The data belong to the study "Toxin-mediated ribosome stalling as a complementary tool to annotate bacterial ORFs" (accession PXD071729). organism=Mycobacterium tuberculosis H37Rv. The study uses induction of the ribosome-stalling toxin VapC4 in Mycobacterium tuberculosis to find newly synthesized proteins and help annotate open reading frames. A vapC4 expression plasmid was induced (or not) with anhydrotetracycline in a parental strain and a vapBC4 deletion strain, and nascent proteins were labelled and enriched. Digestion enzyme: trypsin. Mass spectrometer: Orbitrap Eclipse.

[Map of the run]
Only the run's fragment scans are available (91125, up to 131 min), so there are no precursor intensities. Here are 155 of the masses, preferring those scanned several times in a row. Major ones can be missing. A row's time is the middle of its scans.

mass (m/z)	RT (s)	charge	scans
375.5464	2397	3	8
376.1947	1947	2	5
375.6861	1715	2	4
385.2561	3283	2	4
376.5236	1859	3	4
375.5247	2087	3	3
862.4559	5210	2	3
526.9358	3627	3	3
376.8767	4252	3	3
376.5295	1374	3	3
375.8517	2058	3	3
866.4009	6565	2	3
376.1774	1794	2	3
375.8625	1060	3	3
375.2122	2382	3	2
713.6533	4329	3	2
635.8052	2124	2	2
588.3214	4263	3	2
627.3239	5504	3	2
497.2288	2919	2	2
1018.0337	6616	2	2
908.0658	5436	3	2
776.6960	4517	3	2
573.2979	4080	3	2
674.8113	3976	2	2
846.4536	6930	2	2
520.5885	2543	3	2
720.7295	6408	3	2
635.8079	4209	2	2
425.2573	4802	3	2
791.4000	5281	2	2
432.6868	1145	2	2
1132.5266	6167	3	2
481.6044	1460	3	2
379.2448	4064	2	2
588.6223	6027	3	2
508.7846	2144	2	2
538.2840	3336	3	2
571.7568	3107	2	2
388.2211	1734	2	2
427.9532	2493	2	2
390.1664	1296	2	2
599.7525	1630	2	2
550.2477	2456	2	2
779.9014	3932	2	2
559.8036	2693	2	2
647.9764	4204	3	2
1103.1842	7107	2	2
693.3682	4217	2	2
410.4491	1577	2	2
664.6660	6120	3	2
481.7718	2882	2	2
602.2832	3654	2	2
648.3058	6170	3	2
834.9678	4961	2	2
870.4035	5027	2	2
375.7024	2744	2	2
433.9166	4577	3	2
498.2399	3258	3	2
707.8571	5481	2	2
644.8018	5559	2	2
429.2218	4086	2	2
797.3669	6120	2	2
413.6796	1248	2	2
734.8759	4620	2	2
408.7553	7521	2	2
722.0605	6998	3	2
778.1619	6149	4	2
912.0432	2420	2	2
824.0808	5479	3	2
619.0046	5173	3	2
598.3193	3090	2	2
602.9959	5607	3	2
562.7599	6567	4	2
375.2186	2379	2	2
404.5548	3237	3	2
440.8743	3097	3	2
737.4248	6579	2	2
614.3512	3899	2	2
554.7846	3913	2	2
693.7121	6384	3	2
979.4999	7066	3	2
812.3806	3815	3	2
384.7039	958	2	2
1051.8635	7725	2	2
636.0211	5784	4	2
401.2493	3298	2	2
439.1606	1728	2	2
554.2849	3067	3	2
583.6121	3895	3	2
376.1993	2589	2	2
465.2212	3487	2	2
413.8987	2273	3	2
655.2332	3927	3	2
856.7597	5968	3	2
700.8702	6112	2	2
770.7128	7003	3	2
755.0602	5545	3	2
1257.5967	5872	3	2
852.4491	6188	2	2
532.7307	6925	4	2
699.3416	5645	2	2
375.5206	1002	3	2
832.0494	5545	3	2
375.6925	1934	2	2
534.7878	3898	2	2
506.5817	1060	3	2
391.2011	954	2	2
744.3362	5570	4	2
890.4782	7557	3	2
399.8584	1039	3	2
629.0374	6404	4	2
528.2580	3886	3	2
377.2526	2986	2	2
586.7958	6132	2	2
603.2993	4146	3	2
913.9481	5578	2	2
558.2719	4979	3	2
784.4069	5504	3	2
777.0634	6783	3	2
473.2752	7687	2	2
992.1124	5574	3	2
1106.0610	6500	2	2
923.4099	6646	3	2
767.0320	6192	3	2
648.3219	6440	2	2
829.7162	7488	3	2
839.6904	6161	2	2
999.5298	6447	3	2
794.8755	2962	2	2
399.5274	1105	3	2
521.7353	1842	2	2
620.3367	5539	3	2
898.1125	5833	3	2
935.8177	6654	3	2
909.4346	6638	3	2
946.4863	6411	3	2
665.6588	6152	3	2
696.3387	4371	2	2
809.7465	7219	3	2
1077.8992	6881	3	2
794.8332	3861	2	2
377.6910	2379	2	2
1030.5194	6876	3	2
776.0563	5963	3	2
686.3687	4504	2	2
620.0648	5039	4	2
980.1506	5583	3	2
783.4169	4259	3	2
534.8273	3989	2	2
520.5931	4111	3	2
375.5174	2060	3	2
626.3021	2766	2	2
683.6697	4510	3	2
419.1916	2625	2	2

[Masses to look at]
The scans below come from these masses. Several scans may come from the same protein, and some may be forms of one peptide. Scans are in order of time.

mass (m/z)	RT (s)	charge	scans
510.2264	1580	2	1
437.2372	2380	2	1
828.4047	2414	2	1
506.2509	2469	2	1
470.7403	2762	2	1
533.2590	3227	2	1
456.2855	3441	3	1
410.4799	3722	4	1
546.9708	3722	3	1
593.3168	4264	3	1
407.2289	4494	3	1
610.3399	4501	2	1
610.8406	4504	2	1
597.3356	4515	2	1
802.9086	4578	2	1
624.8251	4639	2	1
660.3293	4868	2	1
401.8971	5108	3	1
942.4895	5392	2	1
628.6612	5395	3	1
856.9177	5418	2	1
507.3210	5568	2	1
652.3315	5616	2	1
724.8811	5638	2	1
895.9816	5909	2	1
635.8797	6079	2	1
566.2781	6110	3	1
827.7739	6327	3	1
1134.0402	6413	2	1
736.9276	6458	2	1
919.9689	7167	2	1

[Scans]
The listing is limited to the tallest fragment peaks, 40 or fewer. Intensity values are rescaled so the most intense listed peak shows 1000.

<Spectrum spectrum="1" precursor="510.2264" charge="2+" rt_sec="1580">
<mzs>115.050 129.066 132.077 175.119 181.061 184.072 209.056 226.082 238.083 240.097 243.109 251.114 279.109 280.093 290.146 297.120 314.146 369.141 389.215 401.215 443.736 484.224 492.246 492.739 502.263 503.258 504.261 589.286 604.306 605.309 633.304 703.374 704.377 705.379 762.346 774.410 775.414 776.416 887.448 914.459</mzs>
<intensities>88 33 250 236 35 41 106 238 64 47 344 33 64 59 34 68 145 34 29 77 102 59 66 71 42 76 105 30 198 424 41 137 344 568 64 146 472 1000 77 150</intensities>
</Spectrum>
Best candidate: EQEMTPER, very likely
Identified fragments: 175.119 -> y_1, 240.097 -> b_2-H2O, 369.141 -> b_3-H2O, 401.215 -> y_3, 502.263 -> y_4, 633.304 -> y_5, 762.346 -> y_6
Likely co-fragmented peptide: NQAVTNVDR/2 at m/z 508.76, with 243.109 -> b_2, 290.146 -> y_2, 314.146 -> b_3, 389.215 -> y_3, 503.258 -> y_4, 604.306 -> y_5, 703.374 -> y_6, 774.410 -> y_7

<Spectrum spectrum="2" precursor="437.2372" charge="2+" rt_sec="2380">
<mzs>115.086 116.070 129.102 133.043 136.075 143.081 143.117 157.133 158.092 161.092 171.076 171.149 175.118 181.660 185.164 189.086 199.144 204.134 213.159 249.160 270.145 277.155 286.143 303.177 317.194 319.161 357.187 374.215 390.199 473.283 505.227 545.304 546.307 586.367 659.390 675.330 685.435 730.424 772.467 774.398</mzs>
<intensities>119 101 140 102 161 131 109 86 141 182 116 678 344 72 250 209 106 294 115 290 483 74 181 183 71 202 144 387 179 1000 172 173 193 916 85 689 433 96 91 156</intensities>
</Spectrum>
Best candidate: VVGLDADGK, near certain
Identified fragments: 129.102 -> y_1-H2O, 171.149 -> a_2, 199.144 -> b_2, 204.134 -> y_2, 319.161 -> y_3, 390.199 -> y_4, 505.227 -> y_5, 675.330 -> y_7, 774.398 -> y_8

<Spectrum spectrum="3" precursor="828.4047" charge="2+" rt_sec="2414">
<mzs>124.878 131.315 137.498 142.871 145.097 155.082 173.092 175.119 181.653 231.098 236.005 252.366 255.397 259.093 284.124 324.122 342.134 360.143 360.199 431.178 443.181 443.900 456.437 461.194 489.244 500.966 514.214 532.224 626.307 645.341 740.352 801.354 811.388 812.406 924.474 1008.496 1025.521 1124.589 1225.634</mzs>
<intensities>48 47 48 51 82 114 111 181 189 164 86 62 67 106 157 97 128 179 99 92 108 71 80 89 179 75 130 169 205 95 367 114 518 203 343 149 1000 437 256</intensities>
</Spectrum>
Best candidate: ATEETVTLANHEANR, near certain
Identified fragments: 145.097 -> a_2, 155.082 -> b_2-H2O, 173.092 -> b_2, 175.119 -> y_1, 231.098 -> int. TE, 259.093 -> int. EE, 284.124 -> b_3-H2O, 342.134 -> int. TEE-H2O, 360.143 -> int. TEE, 360.199 -> y_3, 431.178 -> b_4, 489.244 -> y_4, 514.214 -> b_5-H2O, 532.224 -> b_5, 626.307 -> y_5, 740.352 -> y_6, 811.388 -> y_7, 924.474 -> y_8, 1008.496 -> y_9-NH3, 1025.521 -> y_9, 1124.589 -> y_10, 1225.634 -> y_11

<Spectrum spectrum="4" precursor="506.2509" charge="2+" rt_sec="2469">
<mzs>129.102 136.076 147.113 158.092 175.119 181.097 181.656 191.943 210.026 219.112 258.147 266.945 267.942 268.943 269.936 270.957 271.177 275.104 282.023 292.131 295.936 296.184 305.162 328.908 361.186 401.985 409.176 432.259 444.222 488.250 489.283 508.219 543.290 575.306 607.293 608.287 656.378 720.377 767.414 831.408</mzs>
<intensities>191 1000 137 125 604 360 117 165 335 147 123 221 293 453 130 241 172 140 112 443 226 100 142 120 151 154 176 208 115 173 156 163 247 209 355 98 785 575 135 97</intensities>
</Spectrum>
Best candidate: YQIVM[+15.9949]GER, near certain
Identified fragments: 136.076 -> imm(Y), 158.092 -> y_1-NH3, 175.119 -> y_1, 275.104 -> b_2-NH3, 292.131 -> b_2, 361.186 -> y_3, 444.222 -> y_4-CH4SO, 508.219 -> y_4, 543.290 -> y_5-CH4SO, 607.293 -> y_5, 656.378 -> y_6-CH4SO, 720.377 -> y_6, 831.408 -> y_7-NH3

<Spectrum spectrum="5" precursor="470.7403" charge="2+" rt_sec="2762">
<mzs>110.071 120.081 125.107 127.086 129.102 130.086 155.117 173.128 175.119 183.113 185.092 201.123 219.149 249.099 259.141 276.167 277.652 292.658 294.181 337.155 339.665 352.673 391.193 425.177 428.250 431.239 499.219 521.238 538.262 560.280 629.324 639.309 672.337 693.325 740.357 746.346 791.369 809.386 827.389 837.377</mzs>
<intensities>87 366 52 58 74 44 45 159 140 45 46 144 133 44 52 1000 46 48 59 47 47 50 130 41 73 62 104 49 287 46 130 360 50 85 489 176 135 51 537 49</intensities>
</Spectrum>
Best candidate: LSTTFDTR, near certain
Identified fragments: 120.081 -> imm(F), 173.128 -> a_2, 175.119 -> y_1, 183.113 -> b_2-H2O, 201.123 -> b_2, 259.141 -> y_2-NH3, 276.167 -> y_2, 391.193 -> y_3, 521.238 -> y_4-NH3, 538.262 -> y_4, 639.309 -> y_5, 740.357 -> y_6, 809.386 -> y_7-H2O, 827.389 -> y_7

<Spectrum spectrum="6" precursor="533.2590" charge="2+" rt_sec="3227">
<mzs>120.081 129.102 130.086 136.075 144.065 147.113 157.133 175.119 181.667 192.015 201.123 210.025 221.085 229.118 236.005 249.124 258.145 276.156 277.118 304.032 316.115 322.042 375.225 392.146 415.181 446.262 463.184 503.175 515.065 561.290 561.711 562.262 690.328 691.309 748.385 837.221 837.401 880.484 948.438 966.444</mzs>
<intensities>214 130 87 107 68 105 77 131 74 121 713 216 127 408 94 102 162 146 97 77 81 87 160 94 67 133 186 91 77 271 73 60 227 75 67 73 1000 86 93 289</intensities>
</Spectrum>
Best candidate: VEFEDAVEK, near certain
Identified fragments: 120.081 -> imm(F), 129.102 -> y_1-H2O, 130.086 -> y_1-NH3, 147.113 -> y_1, 201.123 -> a_2, 229.118 -> b_2, 249.124 -> int. EF-CO, 258.145 -> y_2-H2O, 276.156 -> y_2, 277.118 -> int. EF, 316.115 -> int. EDA, 375.225 -> y_3, 392.146 -> int. FED, 415.181 -> int. EDAV, 446.262 -> y_4, 463.184 -> int. FEDA, 561.290 -> y_5, 690.328 -> y_6, 837.401 -> y_7, 948.438 -> y_8-H2O, 966.444 -> y_8

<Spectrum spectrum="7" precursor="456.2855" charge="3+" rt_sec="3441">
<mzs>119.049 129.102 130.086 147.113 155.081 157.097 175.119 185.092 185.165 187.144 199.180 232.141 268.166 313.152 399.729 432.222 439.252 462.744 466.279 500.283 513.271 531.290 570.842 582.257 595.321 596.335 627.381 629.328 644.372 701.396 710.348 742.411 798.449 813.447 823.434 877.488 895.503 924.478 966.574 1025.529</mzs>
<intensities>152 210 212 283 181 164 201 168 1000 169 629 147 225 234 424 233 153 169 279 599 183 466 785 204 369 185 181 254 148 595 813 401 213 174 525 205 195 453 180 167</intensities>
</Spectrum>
Best candidate: LIVGRPVSPTTVK, very likely
Identified fragments: 129.102 -> y_1-H2O, 130.086 -> y_1-NH3, 147.113 -> y_1, 199.180 -> a_2, 570.842 -> y_11++, 627.381 -> y_12++, 966.574 -> y_9-H2O
Likely co-fragmented peptide: LPGIVAEGR/2 at m/z 456.27, with 175.119 -> y_1, 232.141 -> y_2, 268.166 -> b_3, 432.222 -> y_4, 531.290 -> y_5, 644.372 -> y_6, 701.396 -> y_7, 798.449 -> y_8

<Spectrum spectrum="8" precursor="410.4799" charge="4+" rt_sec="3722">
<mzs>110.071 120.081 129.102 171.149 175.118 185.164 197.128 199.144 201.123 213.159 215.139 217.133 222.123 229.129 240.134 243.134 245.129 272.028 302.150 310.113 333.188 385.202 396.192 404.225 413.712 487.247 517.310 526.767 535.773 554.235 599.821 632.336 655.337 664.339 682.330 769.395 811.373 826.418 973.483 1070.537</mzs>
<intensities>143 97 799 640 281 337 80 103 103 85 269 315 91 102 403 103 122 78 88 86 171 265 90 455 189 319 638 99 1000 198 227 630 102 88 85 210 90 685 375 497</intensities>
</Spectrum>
Best candidate: VVIEKPFGHDLASAR, near certain
Identified fragments: 110.071 -> imm(H), 120.081 -> imm(F), 171.149 -> a_2, 175.118 -> y_1, 185.164 -> int. VI-CO, 199.144 -> b_2, 213.159 -> int. VI, 215.139 -> int. IE-CO, 217.133 -> int. PF-CO, 229.129 -> y_2-NH3, 243.134 -> int. IE, 245.129 -> int. PF, 302.150 -> int. PFG, 310.113 -> int. GHD, 333.188 -> y_3, 385.202 -> y_7++, 404.225 -> y_4, 413.712 -> y_8++, 487.247 -> y_9++, 517.310 -> y_5, 526.767 -> y_10-H2O++, 535.773 -> y_10++, 554.235 -> int. PFGHD, 599.821 -> y_11++, 632.336 -> y_6, 655.337 -> y_12-H2O++, 664.339 -> y_12++, 769.395 -> y_7, 826.418 -> y_8, 973.483 -> y_9, 1070.537 -> y_10

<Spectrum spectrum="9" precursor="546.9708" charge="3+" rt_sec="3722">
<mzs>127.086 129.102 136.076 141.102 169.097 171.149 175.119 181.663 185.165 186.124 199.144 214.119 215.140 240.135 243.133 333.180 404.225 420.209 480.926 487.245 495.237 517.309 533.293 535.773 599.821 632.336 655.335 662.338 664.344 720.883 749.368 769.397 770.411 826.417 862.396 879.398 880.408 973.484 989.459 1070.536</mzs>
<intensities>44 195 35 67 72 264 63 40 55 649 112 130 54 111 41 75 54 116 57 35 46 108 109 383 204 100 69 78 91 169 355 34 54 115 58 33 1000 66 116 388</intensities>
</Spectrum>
The same neutral mass as scan 8, in a different charge state and at about the same time. Recurring here: scan 8's y_7, y_8, y_9, y_9++, y_10, y_10++, y_11++ and y_12++.
Best candidate: VVIEKPFGHDLASAR, near certain
Identified fragments: 171.149 -> a_2, 175.119 -> y_1, 199.144 -> b_2, 404.225 -> y_4, 480.926 -> y_13+++, 487.245 -> y_9++, 517.309 -> y_5, 535.773 -> y_10++, 599.821 -> y_11++, 632.336 -> y_6, 655.335 -> y_12-H2O++, 664.344 -> y_12++, 720.883 -> y_13++, 769.397 -> y_7, 770.411 -> y_14++, 826.417 -> y_8, 973.484 -> y_9, 1070.536 -> y_10
Likely co-fragmented peptide: NVMSELSGEK/2 at m/z 547.26, with 214.119 -> b_2, 333.180 -> y_3, 420.209 -> y_4, 533.293 -> y_5, 662.338 -> y_6, 749.368 -> y_7, 880.408 -> y_8

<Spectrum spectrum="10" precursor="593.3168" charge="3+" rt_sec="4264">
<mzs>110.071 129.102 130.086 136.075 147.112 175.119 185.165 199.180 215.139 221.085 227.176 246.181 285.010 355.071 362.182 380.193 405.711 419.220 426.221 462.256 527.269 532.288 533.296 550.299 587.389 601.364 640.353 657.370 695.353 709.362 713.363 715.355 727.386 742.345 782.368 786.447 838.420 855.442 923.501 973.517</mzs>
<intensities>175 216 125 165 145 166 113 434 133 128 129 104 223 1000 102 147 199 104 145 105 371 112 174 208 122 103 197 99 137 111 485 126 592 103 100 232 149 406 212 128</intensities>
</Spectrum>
Best candidate: ELHAVYPLQSITHNR, near certain
Identified fragments: 110.071 -> imm(H), 136.075 -> imm(Y), 175.119 -> y_1, 215.139 -> a_2, 362.182 -> b_3-H2O, 380.193 -> b_3, 405.711 -> b_7++, 419.220 -> y_7-H2O++, 426.221 -> y_3, 462.256 -> b_8++, 527.269 -> y_4, 532.288 -> b_5-H2O, 533.296 -> y_9++, 550.299 -> b_5, 640.353 -> y_5, 695.353 -> b_6-H2O, 713.363 -> b_6, 727.386 -> y_6, 838.420 -> y_7-NH3, 855.442 -> y_7, 923.501 -> b_8

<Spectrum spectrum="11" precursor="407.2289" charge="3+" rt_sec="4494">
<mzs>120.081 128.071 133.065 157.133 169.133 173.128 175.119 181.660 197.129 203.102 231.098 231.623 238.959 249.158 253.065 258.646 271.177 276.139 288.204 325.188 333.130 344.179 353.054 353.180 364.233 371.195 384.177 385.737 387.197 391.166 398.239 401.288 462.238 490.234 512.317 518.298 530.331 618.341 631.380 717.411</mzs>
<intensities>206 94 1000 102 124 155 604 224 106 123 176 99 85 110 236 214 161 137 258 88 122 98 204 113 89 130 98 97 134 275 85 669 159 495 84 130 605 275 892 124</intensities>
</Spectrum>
Best candidate: M[+15.9949]KDVVTELLR, near certain
Identified fragments: 175.119 -> y_1, 203.102 -> int. TE-CO, 231.098 -> int. TE, 271.177 -> y_2-NH3, 276.139 -> b_2, 288.204 -> y_2, 391.166 -> b_3, 401.288 -> y_3, 462.238 -> a_4, 490.234 -> b_4, 512.317 -> y_4-H2O, 530.331 -> y_4, 631.380 -> y_5

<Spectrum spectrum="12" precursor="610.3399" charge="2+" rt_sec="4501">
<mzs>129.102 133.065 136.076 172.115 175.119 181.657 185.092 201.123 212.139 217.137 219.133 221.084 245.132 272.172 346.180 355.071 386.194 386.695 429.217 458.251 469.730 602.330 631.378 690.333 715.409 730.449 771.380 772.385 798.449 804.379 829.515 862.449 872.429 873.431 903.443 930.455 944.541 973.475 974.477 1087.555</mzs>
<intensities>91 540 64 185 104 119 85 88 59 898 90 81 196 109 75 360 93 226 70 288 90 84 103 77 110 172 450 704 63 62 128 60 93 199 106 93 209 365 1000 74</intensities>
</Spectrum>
Best candidate: M[+15.9949]KDVVTELLR, very likely
Identified fragments: 175.119 -> y_1, 212.139 -> b_2-CH4SO, 631.378 -> y_5, 730.449 -> y_6, 829.515 -> y_7, 944.541 -> y_8

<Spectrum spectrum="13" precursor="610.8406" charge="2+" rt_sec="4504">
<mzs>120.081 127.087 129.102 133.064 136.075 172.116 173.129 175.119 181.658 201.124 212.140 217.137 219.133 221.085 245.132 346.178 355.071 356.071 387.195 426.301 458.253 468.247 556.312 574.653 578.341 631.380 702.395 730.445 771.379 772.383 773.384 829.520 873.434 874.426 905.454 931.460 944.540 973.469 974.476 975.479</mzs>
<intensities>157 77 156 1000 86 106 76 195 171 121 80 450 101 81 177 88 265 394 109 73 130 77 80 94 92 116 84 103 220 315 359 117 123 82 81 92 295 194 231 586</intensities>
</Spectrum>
Best candidate: M[+15.9949]KDVVTELLR with an M+1 precursor, very likely
Identified fragments: 175.119 -> y_1, 212.140 -> b_2-CH4SO, 578.341 -> precursor-CH4SO++, 631.380 -> y_5, 730.445 -> y_6, 829.520 -> y_7, 944.540 -> y_8

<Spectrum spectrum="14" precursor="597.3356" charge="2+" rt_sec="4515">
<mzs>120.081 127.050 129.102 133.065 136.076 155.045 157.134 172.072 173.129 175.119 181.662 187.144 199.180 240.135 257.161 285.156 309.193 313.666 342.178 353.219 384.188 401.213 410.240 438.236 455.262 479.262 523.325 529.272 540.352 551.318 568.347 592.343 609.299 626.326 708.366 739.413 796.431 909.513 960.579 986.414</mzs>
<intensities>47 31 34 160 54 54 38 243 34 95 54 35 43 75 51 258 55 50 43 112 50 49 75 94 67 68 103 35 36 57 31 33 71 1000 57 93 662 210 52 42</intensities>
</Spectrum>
Best candidate: GNLIGIPGAPER, near certain
Identified fragments: 155.045 -> b_2-NH3, 172.072 -> b_2, 175.119 -> y_1, 257.161 -> a_3, 285.156 -> b_3, 313.666 -> y_6++, 384.188 -> y_3-NH3, 401.213 -> y_3, 438.236 -> b_5-NH3, 455.262 -> b_5, 529.272 -> y_5, 540.352 -> a_6, 551.318 -> b_6-NH3, 568.347 -> b_6, 609.299 -> y_6-NH3, 626.326 -> y_6, 739.413 -> y_7, 796.431 -> y_8, 909.513 -> y_9

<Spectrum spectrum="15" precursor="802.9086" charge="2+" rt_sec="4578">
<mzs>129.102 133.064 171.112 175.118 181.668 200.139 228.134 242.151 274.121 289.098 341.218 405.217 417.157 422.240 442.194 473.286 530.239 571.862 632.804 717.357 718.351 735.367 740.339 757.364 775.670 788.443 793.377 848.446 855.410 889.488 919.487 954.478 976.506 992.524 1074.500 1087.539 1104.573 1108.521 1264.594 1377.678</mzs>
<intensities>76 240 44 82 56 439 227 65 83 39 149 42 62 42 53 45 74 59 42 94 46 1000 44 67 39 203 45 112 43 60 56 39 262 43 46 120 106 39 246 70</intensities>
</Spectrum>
Best candidate: NIIC[+57.0215]QGAIPSEQFK, near certain
Identified fragments: 129.102 -> y_1-H2O, 200.139 -> a_2, 228.134 -> b_2, 242.151 -> int. GAI, 274.121 -> int. IC[+57.0215], 289.098 -> int. C[+57.0215]Q, 341.218 -> b_3, 405.217 -> y_3-NH3, 417.157 -> int. C[+57.0215]QGA, 422.240 -> y_3, 442.194 -> int. PSEQ, 632.804 -> y_11++, 717.357 -> y_6-H2O, 735.367 -> y_6, 740.339 -> b_7-NH3, 757.364 -> b_7, 848.446 -> y_7, 919.487 -> y_8, 976.506 -> y_9, 1087.539 -> y_10-NH3, 1104.573 -> y_10, 1264.594 -> y_11, 1377.678 -> y_12

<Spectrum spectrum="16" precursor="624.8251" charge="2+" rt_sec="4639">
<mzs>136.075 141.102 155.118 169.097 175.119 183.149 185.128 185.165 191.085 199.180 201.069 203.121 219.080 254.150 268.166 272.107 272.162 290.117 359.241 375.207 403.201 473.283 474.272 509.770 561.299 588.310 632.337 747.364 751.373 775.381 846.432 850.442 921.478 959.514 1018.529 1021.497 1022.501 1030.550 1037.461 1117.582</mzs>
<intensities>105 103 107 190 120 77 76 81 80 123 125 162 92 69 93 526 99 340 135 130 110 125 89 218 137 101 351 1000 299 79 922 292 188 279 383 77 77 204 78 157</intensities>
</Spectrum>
Best candidate: VMPAVYDLANR, near certain
Identified fragments: 136.075 -> imm(Y), 175.119 -> y_1, 203.121 -> a_2, 268.166 -> int. PAV, 473.283 -> y_4, 509.770 -> y_9++, 588.310 -> y_5, 751.373 -> y_6, 850.442 -> y_7, 921.478 -> y_8, 1018.529 -> y_9

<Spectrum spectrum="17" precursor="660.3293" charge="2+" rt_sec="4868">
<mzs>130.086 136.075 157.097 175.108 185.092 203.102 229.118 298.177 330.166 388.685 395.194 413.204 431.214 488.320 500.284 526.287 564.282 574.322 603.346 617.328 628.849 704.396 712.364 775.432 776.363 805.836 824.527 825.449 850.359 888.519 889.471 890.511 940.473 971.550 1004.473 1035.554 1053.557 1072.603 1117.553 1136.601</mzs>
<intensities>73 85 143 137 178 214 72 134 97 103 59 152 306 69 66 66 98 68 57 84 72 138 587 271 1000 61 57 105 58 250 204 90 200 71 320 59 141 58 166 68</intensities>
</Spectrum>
Best candidate: TTLDLPDELM[+15.9949]R, near certain
Identified fragments: 175.108 -> a_2, 185.092 -> b_2-H2O, 203.102 -> b_2, 229.118 -> int. LD, 298.177 -> b_3-H2O, 330.166 -> int. TLD, 388.685 -> y_6++, 413.204 -> b_4-H2O, 431.214 -> b_4, 500.284 -> y_4-CH4SO, 526.287 -> b_5-H2O, 564.282 -> y_4, 712.364 -> y_6-CH4SO, 776.363 -> y_6, 825.449 -> y_7-CH4SO, 940.473 -> y_8-CH4SO, 1004.473 -> y_8, 1053.557 -> y_9-CH4SO, 1117.553 -> y_9
Likely co-fragmented peptide: SPTM[+15.9949]LATDLSLR/2 at m/z 660.85, with 488.320 -> y_4, 603.346 -> y_5, 704.396 -> y_6, 775.432 -> y_7, 888.519 -> y_8, 1035.554 -> y_9, 1136.601 -> y_10

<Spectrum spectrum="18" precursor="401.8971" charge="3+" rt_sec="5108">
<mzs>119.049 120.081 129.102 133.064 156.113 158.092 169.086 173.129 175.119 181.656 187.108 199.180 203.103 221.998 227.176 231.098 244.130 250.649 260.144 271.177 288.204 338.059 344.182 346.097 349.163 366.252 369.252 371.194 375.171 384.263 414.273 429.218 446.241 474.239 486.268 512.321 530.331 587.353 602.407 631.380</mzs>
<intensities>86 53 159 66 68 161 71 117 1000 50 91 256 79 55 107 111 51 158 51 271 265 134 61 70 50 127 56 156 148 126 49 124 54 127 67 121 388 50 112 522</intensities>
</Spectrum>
Compared with scan 11, the neutral mass is about 16.00 Da lighter. Recurring here: scan 11's y_1, y_2, y_4 and y_5. Shifted by that mass: that scan's b_2 to 260.144, b_3 to 375.171, b_4 to 474.239.
Best candidate: MKDVVTELLR, near certain
Identified fragments: 158.092 -> y_1-NH3, 175.119 -> y_1, 199.180 -> int. LL-CO, 203.103 -> int. TE-CO, 227.176 -> int. LL, 231.098 -> int. TE, 244.130 -> int. KD, 260.144 -> b_2, 271.177 -> y_2-NH3, 288.204 -> y_2, 344.182 -> int. TEL, 375.171 -> b_3, 384.263 -> y_3-NH3, 446.241 -> a_4, 474.239 -> b_4, 512.321 -> y_4-H2O, 530.331 -> y_4, 631.380 -> y_5

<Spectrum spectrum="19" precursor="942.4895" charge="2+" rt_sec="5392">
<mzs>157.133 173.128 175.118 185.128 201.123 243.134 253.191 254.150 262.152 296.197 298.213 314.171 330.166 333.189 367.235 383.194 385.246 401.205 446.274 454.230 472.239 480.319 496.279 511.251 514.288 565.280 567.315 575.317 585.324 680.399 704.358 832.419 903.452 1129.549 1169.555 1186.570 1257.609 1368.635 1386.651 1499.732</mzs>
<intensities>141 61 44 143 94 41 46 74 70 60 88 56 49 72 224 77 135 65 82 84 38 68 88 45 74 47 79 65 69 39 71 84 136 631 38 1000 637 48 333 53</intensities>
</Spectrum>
Best candidate: ALLSLEAGPEAQEELASR, near certain
Identified fragments: 157.133 -> a_2, 173.128 -> int. LS-CO, 175.118 -> y_1, 185.128 -> b_2, 201.123 -> int. LS, 243.134 -> int. LE, 262.152 -> y_2, 298.213 -> b_3, 314.171 -> int. LEA, 330.166 -> int. SLE, 333.189 -> y_3, 367.235 -> b_4-H2O, 385.246 -> b_4, 401.205 -> int. SLEA, 446.274 -> y_4, 480.319 -> b_5-H2O, 565.280 -> y_10++, 575.317 -> y_5, 680.399 -> b_7-H2O, 704.358 -> y_6, 832.419 -> y_7, 903.452 -> y_8, 1129.549 -> y_10, 1169.555 -> y_11-NH3, 1186.570 -> y_11, 1257.609 -> y_12, 1368.635 -> y_13-H2O, 1386.651 -> y_13, 1499.732 -> y_14

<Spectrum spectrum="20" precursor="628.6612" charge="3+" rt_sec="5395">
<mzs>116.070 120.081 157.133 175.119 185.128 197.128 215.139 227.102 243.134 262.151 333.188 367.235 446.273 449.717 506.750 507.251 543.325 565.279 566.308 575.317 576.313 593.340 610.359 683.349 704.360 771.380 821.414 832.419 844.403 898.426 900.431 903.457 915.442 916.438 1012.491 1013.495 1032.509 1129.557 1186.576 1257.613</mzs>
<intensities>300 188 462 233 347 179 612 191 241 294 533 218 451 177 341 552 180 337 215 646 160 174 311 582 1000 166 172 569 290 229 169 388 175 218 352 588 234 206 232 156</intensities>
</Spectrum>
Same neutral mass as scan 19, at another charge and at about the same time. Recurring here: scan 19's y_5, y_6, y_7, y_8, y_10, y_10++, y_11 and y_12.
Best candidate: ALLSLEAGPEAQEELASR, near certain
Identified fragments: 157.133 -> a_2, 175.119 -> y_1, 185.128 -> b_2, 215.139 -> int. LE-CO, 227.102 -> int. PE, 243.134 -> int. LE, 262.151 -> y_2, 333.188 -> y_3, 367.235 -> b_4-H2O, 446.273 -> y_4, 565.279 -> y_10++, 575.317 -> y_5, 704.360 -> y_6, 832.419 -> y_7, 903.457 -> y_8, 1032.509 -> y_9, 1129.557 -> y_10, 1186.576 -> y_11, 1257.613 -> y_12

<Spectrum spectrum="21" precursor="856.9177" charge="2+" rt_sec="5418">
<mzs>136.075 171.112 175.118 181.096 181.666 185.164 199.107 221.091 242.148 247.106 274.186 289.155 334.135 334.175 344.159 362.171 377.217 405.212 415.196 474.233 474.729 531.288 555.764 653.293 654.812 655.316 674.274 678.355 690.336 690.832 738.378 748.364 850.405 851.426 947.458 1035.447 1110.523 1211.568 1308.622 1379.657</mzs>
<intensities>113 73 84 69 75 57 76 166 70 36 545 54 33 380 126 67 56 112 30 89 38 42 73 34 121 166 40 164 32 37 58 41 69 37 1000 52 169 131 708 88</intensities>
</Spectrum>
Best candidate: YGIAPTYPGDFAADVR, near certain
Identified fragments: 136.075 -> imm(Y), 171.112 -> int. GI, 175.118 -> y_1, 181.096 -> int. PT-H2O, 199.107 -> int. PT, 221.091 -> b_2, 242.148 -> int. GIA, 274.186 -> y_2, 334.175 -> b_3, 344.159 -> int. PTY-H2O, 362.171 -> int. PTY, 377.217 -> a_4, 405.212 -> b_4, 474.233 -> y_9++, 531.288 -> y_5, 555.764 -> y_10++, 654.812 -> y_12++, 655.316 -> y_12++ M+1, 678.355 -> y_6, 690.336 -> y_13++, 690.832 -> y_13++ M+1, 748.364 -> b_7-H2O, 850.405 -> y_8, 947.458 -> y_9, 1110.523 -> y_10, 1211.568 -> y_11, 1308.622 -> y_12, 1379.657 -> y_13

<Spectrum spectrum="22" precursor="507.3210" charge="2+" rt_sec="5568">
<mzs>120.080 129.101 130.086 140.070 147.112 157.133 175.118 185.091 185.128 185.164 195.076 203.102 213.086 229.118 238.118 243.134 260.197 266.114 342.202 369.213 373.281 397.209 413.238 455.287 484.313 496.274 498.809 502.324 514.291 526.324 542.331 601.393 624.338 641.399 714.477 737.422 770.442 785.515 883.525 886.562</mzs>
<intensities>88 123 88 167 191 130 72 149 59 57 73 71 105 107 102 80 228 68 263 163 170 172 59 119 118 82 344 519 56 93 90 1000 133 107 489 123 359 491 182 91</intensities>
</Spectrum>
Best candidate: VIEALKVNK, toss-up; or VEIALKVNK, long shot
These differ by one swap of neighbours.
Identified fragments for the first candidate: 129.101 -> y_1-H2O, 130.086 -> y_1-NH3, 147.112 -> y_1, 185.164 -> a_2, 342.202 -> b_3, 413.238 -> b_4, 498.809 -> precursor-NH3++, 526.324 -> b_5, 601.393 -> y_5
Likely co-fragmented peptide: QTALVELLK/2 at m/z 507.81, with 260.197 -> y_2, 373.281 -> y_3, 502.324 -> y_4, 714.477 -> y_6, 785.515 -> y_7, 886.562 -> y_8

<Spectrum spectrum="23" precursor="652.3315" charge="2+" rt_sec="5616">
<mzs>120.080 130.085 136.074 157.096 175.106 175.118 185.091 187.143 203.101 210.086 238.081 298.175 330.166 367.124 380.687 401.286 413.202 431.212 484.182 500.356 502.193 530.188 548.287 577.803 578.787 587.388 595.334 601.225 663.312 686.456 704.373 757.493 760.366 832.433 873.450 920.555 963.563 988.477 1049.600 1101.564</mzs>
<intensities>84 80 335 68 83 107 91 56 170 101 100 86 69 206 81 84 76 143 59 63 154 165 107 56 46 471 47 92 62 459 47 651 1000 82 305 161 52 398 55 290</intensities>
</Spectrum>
Compared with scan 17, the neutral mass is about 16.00 Da lighter. The peaks in common include scan 17's b_2 and b_4. Shifted by that mass, divided by the ion's charge: scan 17's y_4 to 548.287, y_6 to 760.366, y_6++ to 380.687, y_8 to 988.477, y_9 to 1101.564.
Best candidate: TTLDLPDELMR, near certain
Identified fragments: 175.106 -> a_2, 175.118 -> y_1, 185.091 -> b_2-H2O, 203.101 -> b_2, 298.175 -> b_3-H2O, 330.166 -> int. TLD, 380.687 -> y_6++, 413.202 -> b_4-H2O, 431.212 -> b_4, 548.287 -> y_4, 663.312 -> y_5, 760.366 -> y_6, 873.450 -> y_7, 988.477 -> y_8, 1101.564 -> y_9

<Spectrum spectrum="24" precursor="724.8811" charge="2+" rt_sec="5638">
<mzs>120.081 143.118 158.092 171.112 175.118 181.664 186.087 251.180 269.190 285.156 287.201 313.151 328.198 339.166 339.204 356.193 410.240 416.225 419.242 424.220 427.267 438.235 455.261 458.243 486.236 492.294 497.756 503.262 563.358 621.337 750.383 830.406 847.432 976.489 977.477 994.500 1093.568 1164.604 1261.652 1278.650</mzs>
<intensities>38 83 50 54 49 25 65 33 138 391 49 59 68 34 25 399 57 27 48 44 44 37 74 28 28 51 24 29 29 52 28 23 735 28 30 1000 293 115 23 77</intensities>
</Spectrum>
Best candidate: AVNAVFPEEAVFR, near certain
Identified fragments: 120.081 -> imm(F), 143.118 -> a_2, 158.092 -> y_1-NH3, 171.112 -> b_2, 175.118 -> y_1, 186.087 -> int. NA, 285.156 -> b_3, 328.198 -> a_4, 339.166 -> b_4-NH3, 356.193 -> b_4, 424.220 -> y_7++, 427.267 -> a_5, 438.235 -> b_5-NH3, 455.261 -> b_5, 492.294 -> y_4, 497.756 -> y_8++, 621.337 -> y_5, 750.383 -> y_6, 830.406 -> y_7-NH3, 847.432 -> y_7, 976.489 -> y_8-H2O, 977.477 -> y_8-NH3, 994.500 -> y_8, 1093.568 -> y_9, 1164.604 -> y_10, 1278.650 -> y_11

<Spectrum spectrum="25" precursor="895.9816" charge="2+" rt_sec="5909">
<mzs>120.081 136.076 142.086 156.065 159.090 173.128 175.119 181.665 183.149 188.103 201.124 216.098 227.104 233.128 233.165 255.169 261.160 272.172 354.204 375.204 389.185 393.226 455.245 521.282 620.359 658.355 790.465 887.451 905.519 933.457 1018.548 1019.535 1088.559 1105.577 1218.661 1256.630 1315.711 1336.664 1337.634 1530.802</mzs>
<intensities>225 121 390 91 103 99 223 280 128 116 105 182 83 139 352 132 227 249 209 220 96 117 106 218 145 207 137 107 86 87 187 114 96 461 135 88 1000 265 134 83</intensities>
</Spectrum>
Best candidate: FINTPISNNGLVQAFR, near certain
Identified fragments: 120.081 -> imm(F), 173.128 -> int. IS-CO, 175.119 -> y_1, 188.103 -> int. NT-CO, 201.124 -> int. IS, 216.098 -> int. NT, 233.165 -> a_2, 261.160 -> b_2, 375.204 -> b_3, 393.226 -> y_3, 521.282 -> y_4, 620.359 -> y_5, 658.355 -> y_12++, 790.465 -> y_7, 887.451 -> b_8, 1018.548 -> y_9, 1088.559 -> y_10-NH3, 1105.577 -> y_10, 1218.661 -> y_11, 1315.711 -> y_12, 1530.802 -> y_14

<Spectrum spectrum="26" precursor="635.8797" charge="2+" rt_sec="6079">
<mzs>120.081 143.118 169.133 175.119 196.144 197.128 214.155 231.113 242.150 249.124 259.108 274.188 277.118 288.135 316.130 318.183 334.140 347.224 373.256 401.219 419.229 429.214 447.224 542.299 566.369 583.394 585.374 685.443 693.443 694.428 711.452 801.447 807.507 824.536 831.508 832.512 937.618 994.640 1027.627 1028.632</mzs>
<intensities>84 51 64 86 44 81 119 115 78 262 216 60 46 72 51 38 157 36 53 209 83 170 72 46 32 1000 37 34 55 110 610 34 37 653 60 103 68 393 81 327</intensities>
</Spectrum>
Best candidate: EFGLLQPIVVR, near certain
Identified fragments: 120.081 -> imm(F), 175.119 -> y_1, 214.155 -> int. LQ-CO, 242.150 -> int. LQ, 249.124 -> a_2, 259.108 -> b_2-H2O, 274.188 -> y_2, 277.118 -> b_2, 316.130 -> b_3-H2O, 318.183 -> int. FGL, 334.140 -> b_3, 373.256 -> y_3, 419.229 -> a_4, 429.214 -> b_4-H2O, 447.224 -> b_4, 542.299 -> b_5-H2O, 566.369 -> y_5-NH3, 583.394 -> y_5, 694.428 -> y_6-NH3, 711.452 -> y_6, 807.507 -> y_7-NH3, 824.536 -> y_7, 937.618 -> y_8, 994.640 -> y_9

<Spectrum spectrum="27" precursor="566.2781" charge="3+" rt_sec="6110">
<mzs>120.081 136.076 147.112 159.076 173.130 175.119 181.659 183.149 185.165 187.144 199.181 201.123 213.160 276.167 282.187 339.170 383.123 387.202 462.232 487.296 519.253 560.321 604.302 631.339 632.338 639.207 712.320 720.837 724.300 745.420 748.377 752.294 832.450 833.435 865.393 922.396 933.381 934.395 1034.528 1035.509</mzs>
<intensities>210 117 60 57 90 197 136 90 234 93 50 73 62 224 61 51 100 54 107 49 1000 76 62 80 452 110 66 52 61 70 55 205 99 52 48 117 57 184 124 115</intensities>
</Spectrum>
Best candidate: unknown

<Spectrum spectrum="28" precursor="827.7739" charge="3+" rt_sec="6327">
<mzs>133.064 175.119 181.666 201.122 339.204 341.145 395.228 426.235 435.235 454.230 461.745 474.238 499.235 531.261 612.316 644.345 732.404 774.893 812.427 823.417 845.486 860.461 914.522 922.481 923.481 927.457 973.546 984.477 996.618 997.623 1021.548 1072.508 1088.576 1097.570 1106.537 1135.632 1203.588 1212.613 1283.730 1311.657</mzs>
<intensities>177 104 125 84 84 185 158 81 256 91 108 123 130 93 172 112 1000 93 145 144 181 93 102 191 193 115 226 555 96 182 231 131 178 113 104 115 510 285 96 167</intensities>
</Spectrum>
Best candidate: LPQC[+57.0215]IPNVVLGTTDGALPSIPYR, near certain
Identified fragments: 175.119 -> y_1, 339.204 -> b_3, 395.228 -> int. PSIP, 435.235 -> y_3, 499.235 -> b_4, 612.316 -> b_5, 732.404 -> y_6, 823.417 -> b_7, 845.486 -> y_7, 922.481 -> b_8, 923.481 -> b_8 M+1, 973.546 -> y_9, 1021.548 -> b_9, 1088.576 -> y_10

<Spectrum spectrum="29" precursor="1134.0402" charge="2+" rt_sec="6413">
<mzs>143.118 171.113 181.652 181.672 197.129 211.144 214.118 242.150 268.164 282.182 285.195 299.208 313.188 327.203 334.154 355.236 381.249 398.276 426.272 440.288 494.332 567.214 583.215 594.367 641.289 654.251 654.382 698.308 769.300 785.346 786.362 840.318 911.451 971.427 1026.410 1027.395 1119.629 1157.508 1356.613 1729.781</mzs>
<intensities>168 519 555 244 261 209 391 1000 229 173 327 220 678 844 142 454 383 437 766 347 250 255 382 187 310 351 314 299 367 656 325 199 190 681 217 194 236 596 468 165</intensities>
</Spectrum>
Best candidate: VAAALLDQEAQWWSGHDDAAL, near certain
Identified fragments: 143.118 -> a_2, 171.113 -> b_2, 214.118 -> int. AAA, 242.150 -> b_3, 285.195 -> a_4, 313.188 -> b_4, 327.203 -> int. AAAL, 398.276 -> a_5, 426.272 -> b_5, 641.289 -> y_6, 654.382 -> b_7, 698.308 -> y_7, 785.346 -> y_8, 971.427 -> y_9, 1157.508 -> y_10, 1356.613 -> y_12

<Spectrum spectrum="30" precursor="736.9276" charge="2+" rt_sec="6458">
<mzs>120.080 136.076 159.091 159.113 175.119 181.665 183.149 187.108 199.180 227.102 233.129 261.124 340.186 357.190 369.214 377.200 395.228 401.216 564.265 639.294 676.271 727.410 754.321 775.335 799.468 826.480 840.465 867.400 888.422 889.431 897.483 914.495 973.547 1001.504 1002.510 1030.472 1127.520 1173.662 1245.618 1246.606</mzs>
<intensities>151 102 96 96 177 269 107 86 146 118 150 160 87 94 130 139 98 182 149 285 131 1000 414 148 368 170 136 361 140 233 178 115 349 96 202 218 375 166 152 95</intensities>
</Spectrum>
Best candidate: SVLSLFVPGPTLSR, very likely
Identified fragments: 120.080 -> imm(F), 159.113 -> a_2, 175.119 -> y_1, 187.108 -> b_2, 369.214 -> b_4-H2O, 401.216 -> int. FVPG, 727.410 -> y_7, 826.480 -> y_8, 973.547 -> y_9, 1173.662 -> y_11

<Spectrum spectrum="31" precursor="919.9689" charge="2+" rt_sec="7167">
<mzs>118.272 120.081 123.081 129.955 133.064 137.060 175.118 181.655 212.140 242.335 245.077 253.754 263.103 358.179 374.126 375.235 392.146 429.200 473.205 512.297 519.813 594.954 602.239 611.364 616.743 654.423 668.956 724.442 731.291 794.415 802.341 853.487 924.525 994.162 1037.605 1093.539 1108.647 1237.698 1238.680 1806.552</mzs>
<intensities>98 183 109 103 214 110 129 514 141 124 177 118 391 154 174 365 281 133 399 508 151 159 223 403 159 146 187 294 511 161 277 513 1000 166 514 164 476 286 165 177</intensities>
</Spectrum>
Best candidate: [-17.0265]-QVFDEEALAELVHSIR, near certain
Identified fragments: 120.081 -> imm(F), 175.118 -> y_1, 245.077 -> int. DE, 263.103 -> int. FD, 358.179 -> b_3, 375.235 -> y_3, 392.146 -> int. FDE, 473.205 -> b_4, 512.297 -> y_4, 602.239 -> b_5, 611.364 -> y_5, 724.442 -> y_6, 731.291 -> b_6, 802.341 -> b_7, 853.487 -> y_7, 924.525 -> y_8, 1037.605 -> y_9, 1108.647 -> y_10, 1237.698 -> y_11

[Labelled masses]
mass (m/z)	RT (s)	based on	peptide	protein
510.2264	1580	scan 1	EQEMTPER	vapB41
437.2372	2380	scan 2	VVGLDADGK	Rv0883c
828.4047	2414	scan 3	ATEETVTLANHEANR	parB
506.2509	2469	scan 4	YQIVM[+15.9949]GER	parB
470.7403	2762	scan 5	LSTTFDTR	parB
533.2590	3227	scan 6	VEFEDAVEK	nuoC
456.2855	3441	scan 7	LIVGRPVSPTTVK	eccB3
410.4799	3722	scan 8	VVIEKPFGHDLASAR	zwf2
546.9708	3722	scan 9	VVIEKPFGHDLASAR	zwf2
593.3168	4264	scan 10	ELHAVYPLQSITHNR	nuoC
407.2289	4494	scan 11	M[+15.9949]KDVVTELLR	vapB41
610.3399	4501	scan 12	M[+15.9949]KDVVTELLR	vapB41
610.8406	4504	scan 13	M[+15.9949]KDVVTELLR with an M+1 precursor	vapB41
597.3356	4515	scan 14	GNLIGIPGAPER	eccB3
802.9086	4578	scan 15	NIIC[+57.0215]QGAIPSEQFK	Rv0883c
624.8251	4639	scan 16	VMPAVYDLANR	zwf2
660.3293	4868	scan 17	TTLDLPDELM[+15.9949]R	vapB41
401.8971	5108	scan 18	MKDVVTELLR	vapB41
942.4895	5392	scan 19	ALLSLEAGPEAQEELASR	parB
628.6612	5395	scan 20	ALLSLEAGPEAQEELASR	parB
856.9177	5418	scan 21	YGIAPTYPGDFAADVR	plcA
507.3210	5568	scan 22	VIEALKVNK (uncertain)	Probable membrane glycine and proline rich protein (O53445), if the peptide is right
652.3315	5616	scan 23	TTLDLPDELMR	vapB41
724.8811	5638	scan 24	AVNAVFPEEAVFR	zwf2
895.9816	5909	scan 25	FINTPISNNGLVQAFR	plcA
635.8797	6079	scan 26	EFGLLQPIVVR	parB
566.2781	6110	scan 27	not assigned	-
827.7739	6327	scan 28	LPQC[+57.0215]IPNVVLGTTDGALPSIPYR	plcA
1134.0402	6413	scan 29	VAAALLDQEAQWWSGHDDAAL	vapB41
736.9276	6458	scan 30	SVLSLFVPGPTLSR	eccB3
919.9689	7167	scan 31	[-17.0265]-QVFDEEALAELVHSIR	parB

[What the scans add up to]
- Scans 1, 11, 12, 13, 17, 18, 23 and 29: 4 peptides of Antitoxin VapB41 (vapB41, P9WJ21). These scans cover residues 3-13, 26-35 and 67-95 of its 95 residues.
- Scans 2 and 15: 2 peptides of Uncharacterized protein Rv0883c (Rv0883c, P9WKQ7). These scans cover residues 6-28 of its 253 residues.
- Scans 3, 4, 5, 19, 20, 26 and 31: 6 peptides of Probable chromosome-partitioning protein ParB (parB, P9WIJ9). These scans cover residues 77-103, 114-121, 223-240, 250-264 and 294-301 of its 344 residues.
- Scans 6 and 10: 2 peptides of NADH-quinone oxidoreductase subunit C (nuoC, P9WJH3). These scans cover residues 76-84 and 134-148 of its 236 residues.
- Scans 7, 14 and 30: 3 peptides of ESX-3 secretion system ATPase EccB3 (eccB3, P9WNR3). These scans cover residues 134-146, 156-167 and 498-511 of its 538 residues.
- Scans 8, 9, 16 and 24: 3 peptides of Glucose-6-phosphate 1-dehydrogenase 2 (zwf2, P9WN73). These scans cover residues 45-55, 172-186 and 191-203 of its 514 residues.
- Scans 21, 25 and 28: 3 peptides of Phospholipase C A (plcA, P9WIB5). These scans cover residues 252-267, 279-294 and 474-496 of its 520 residues.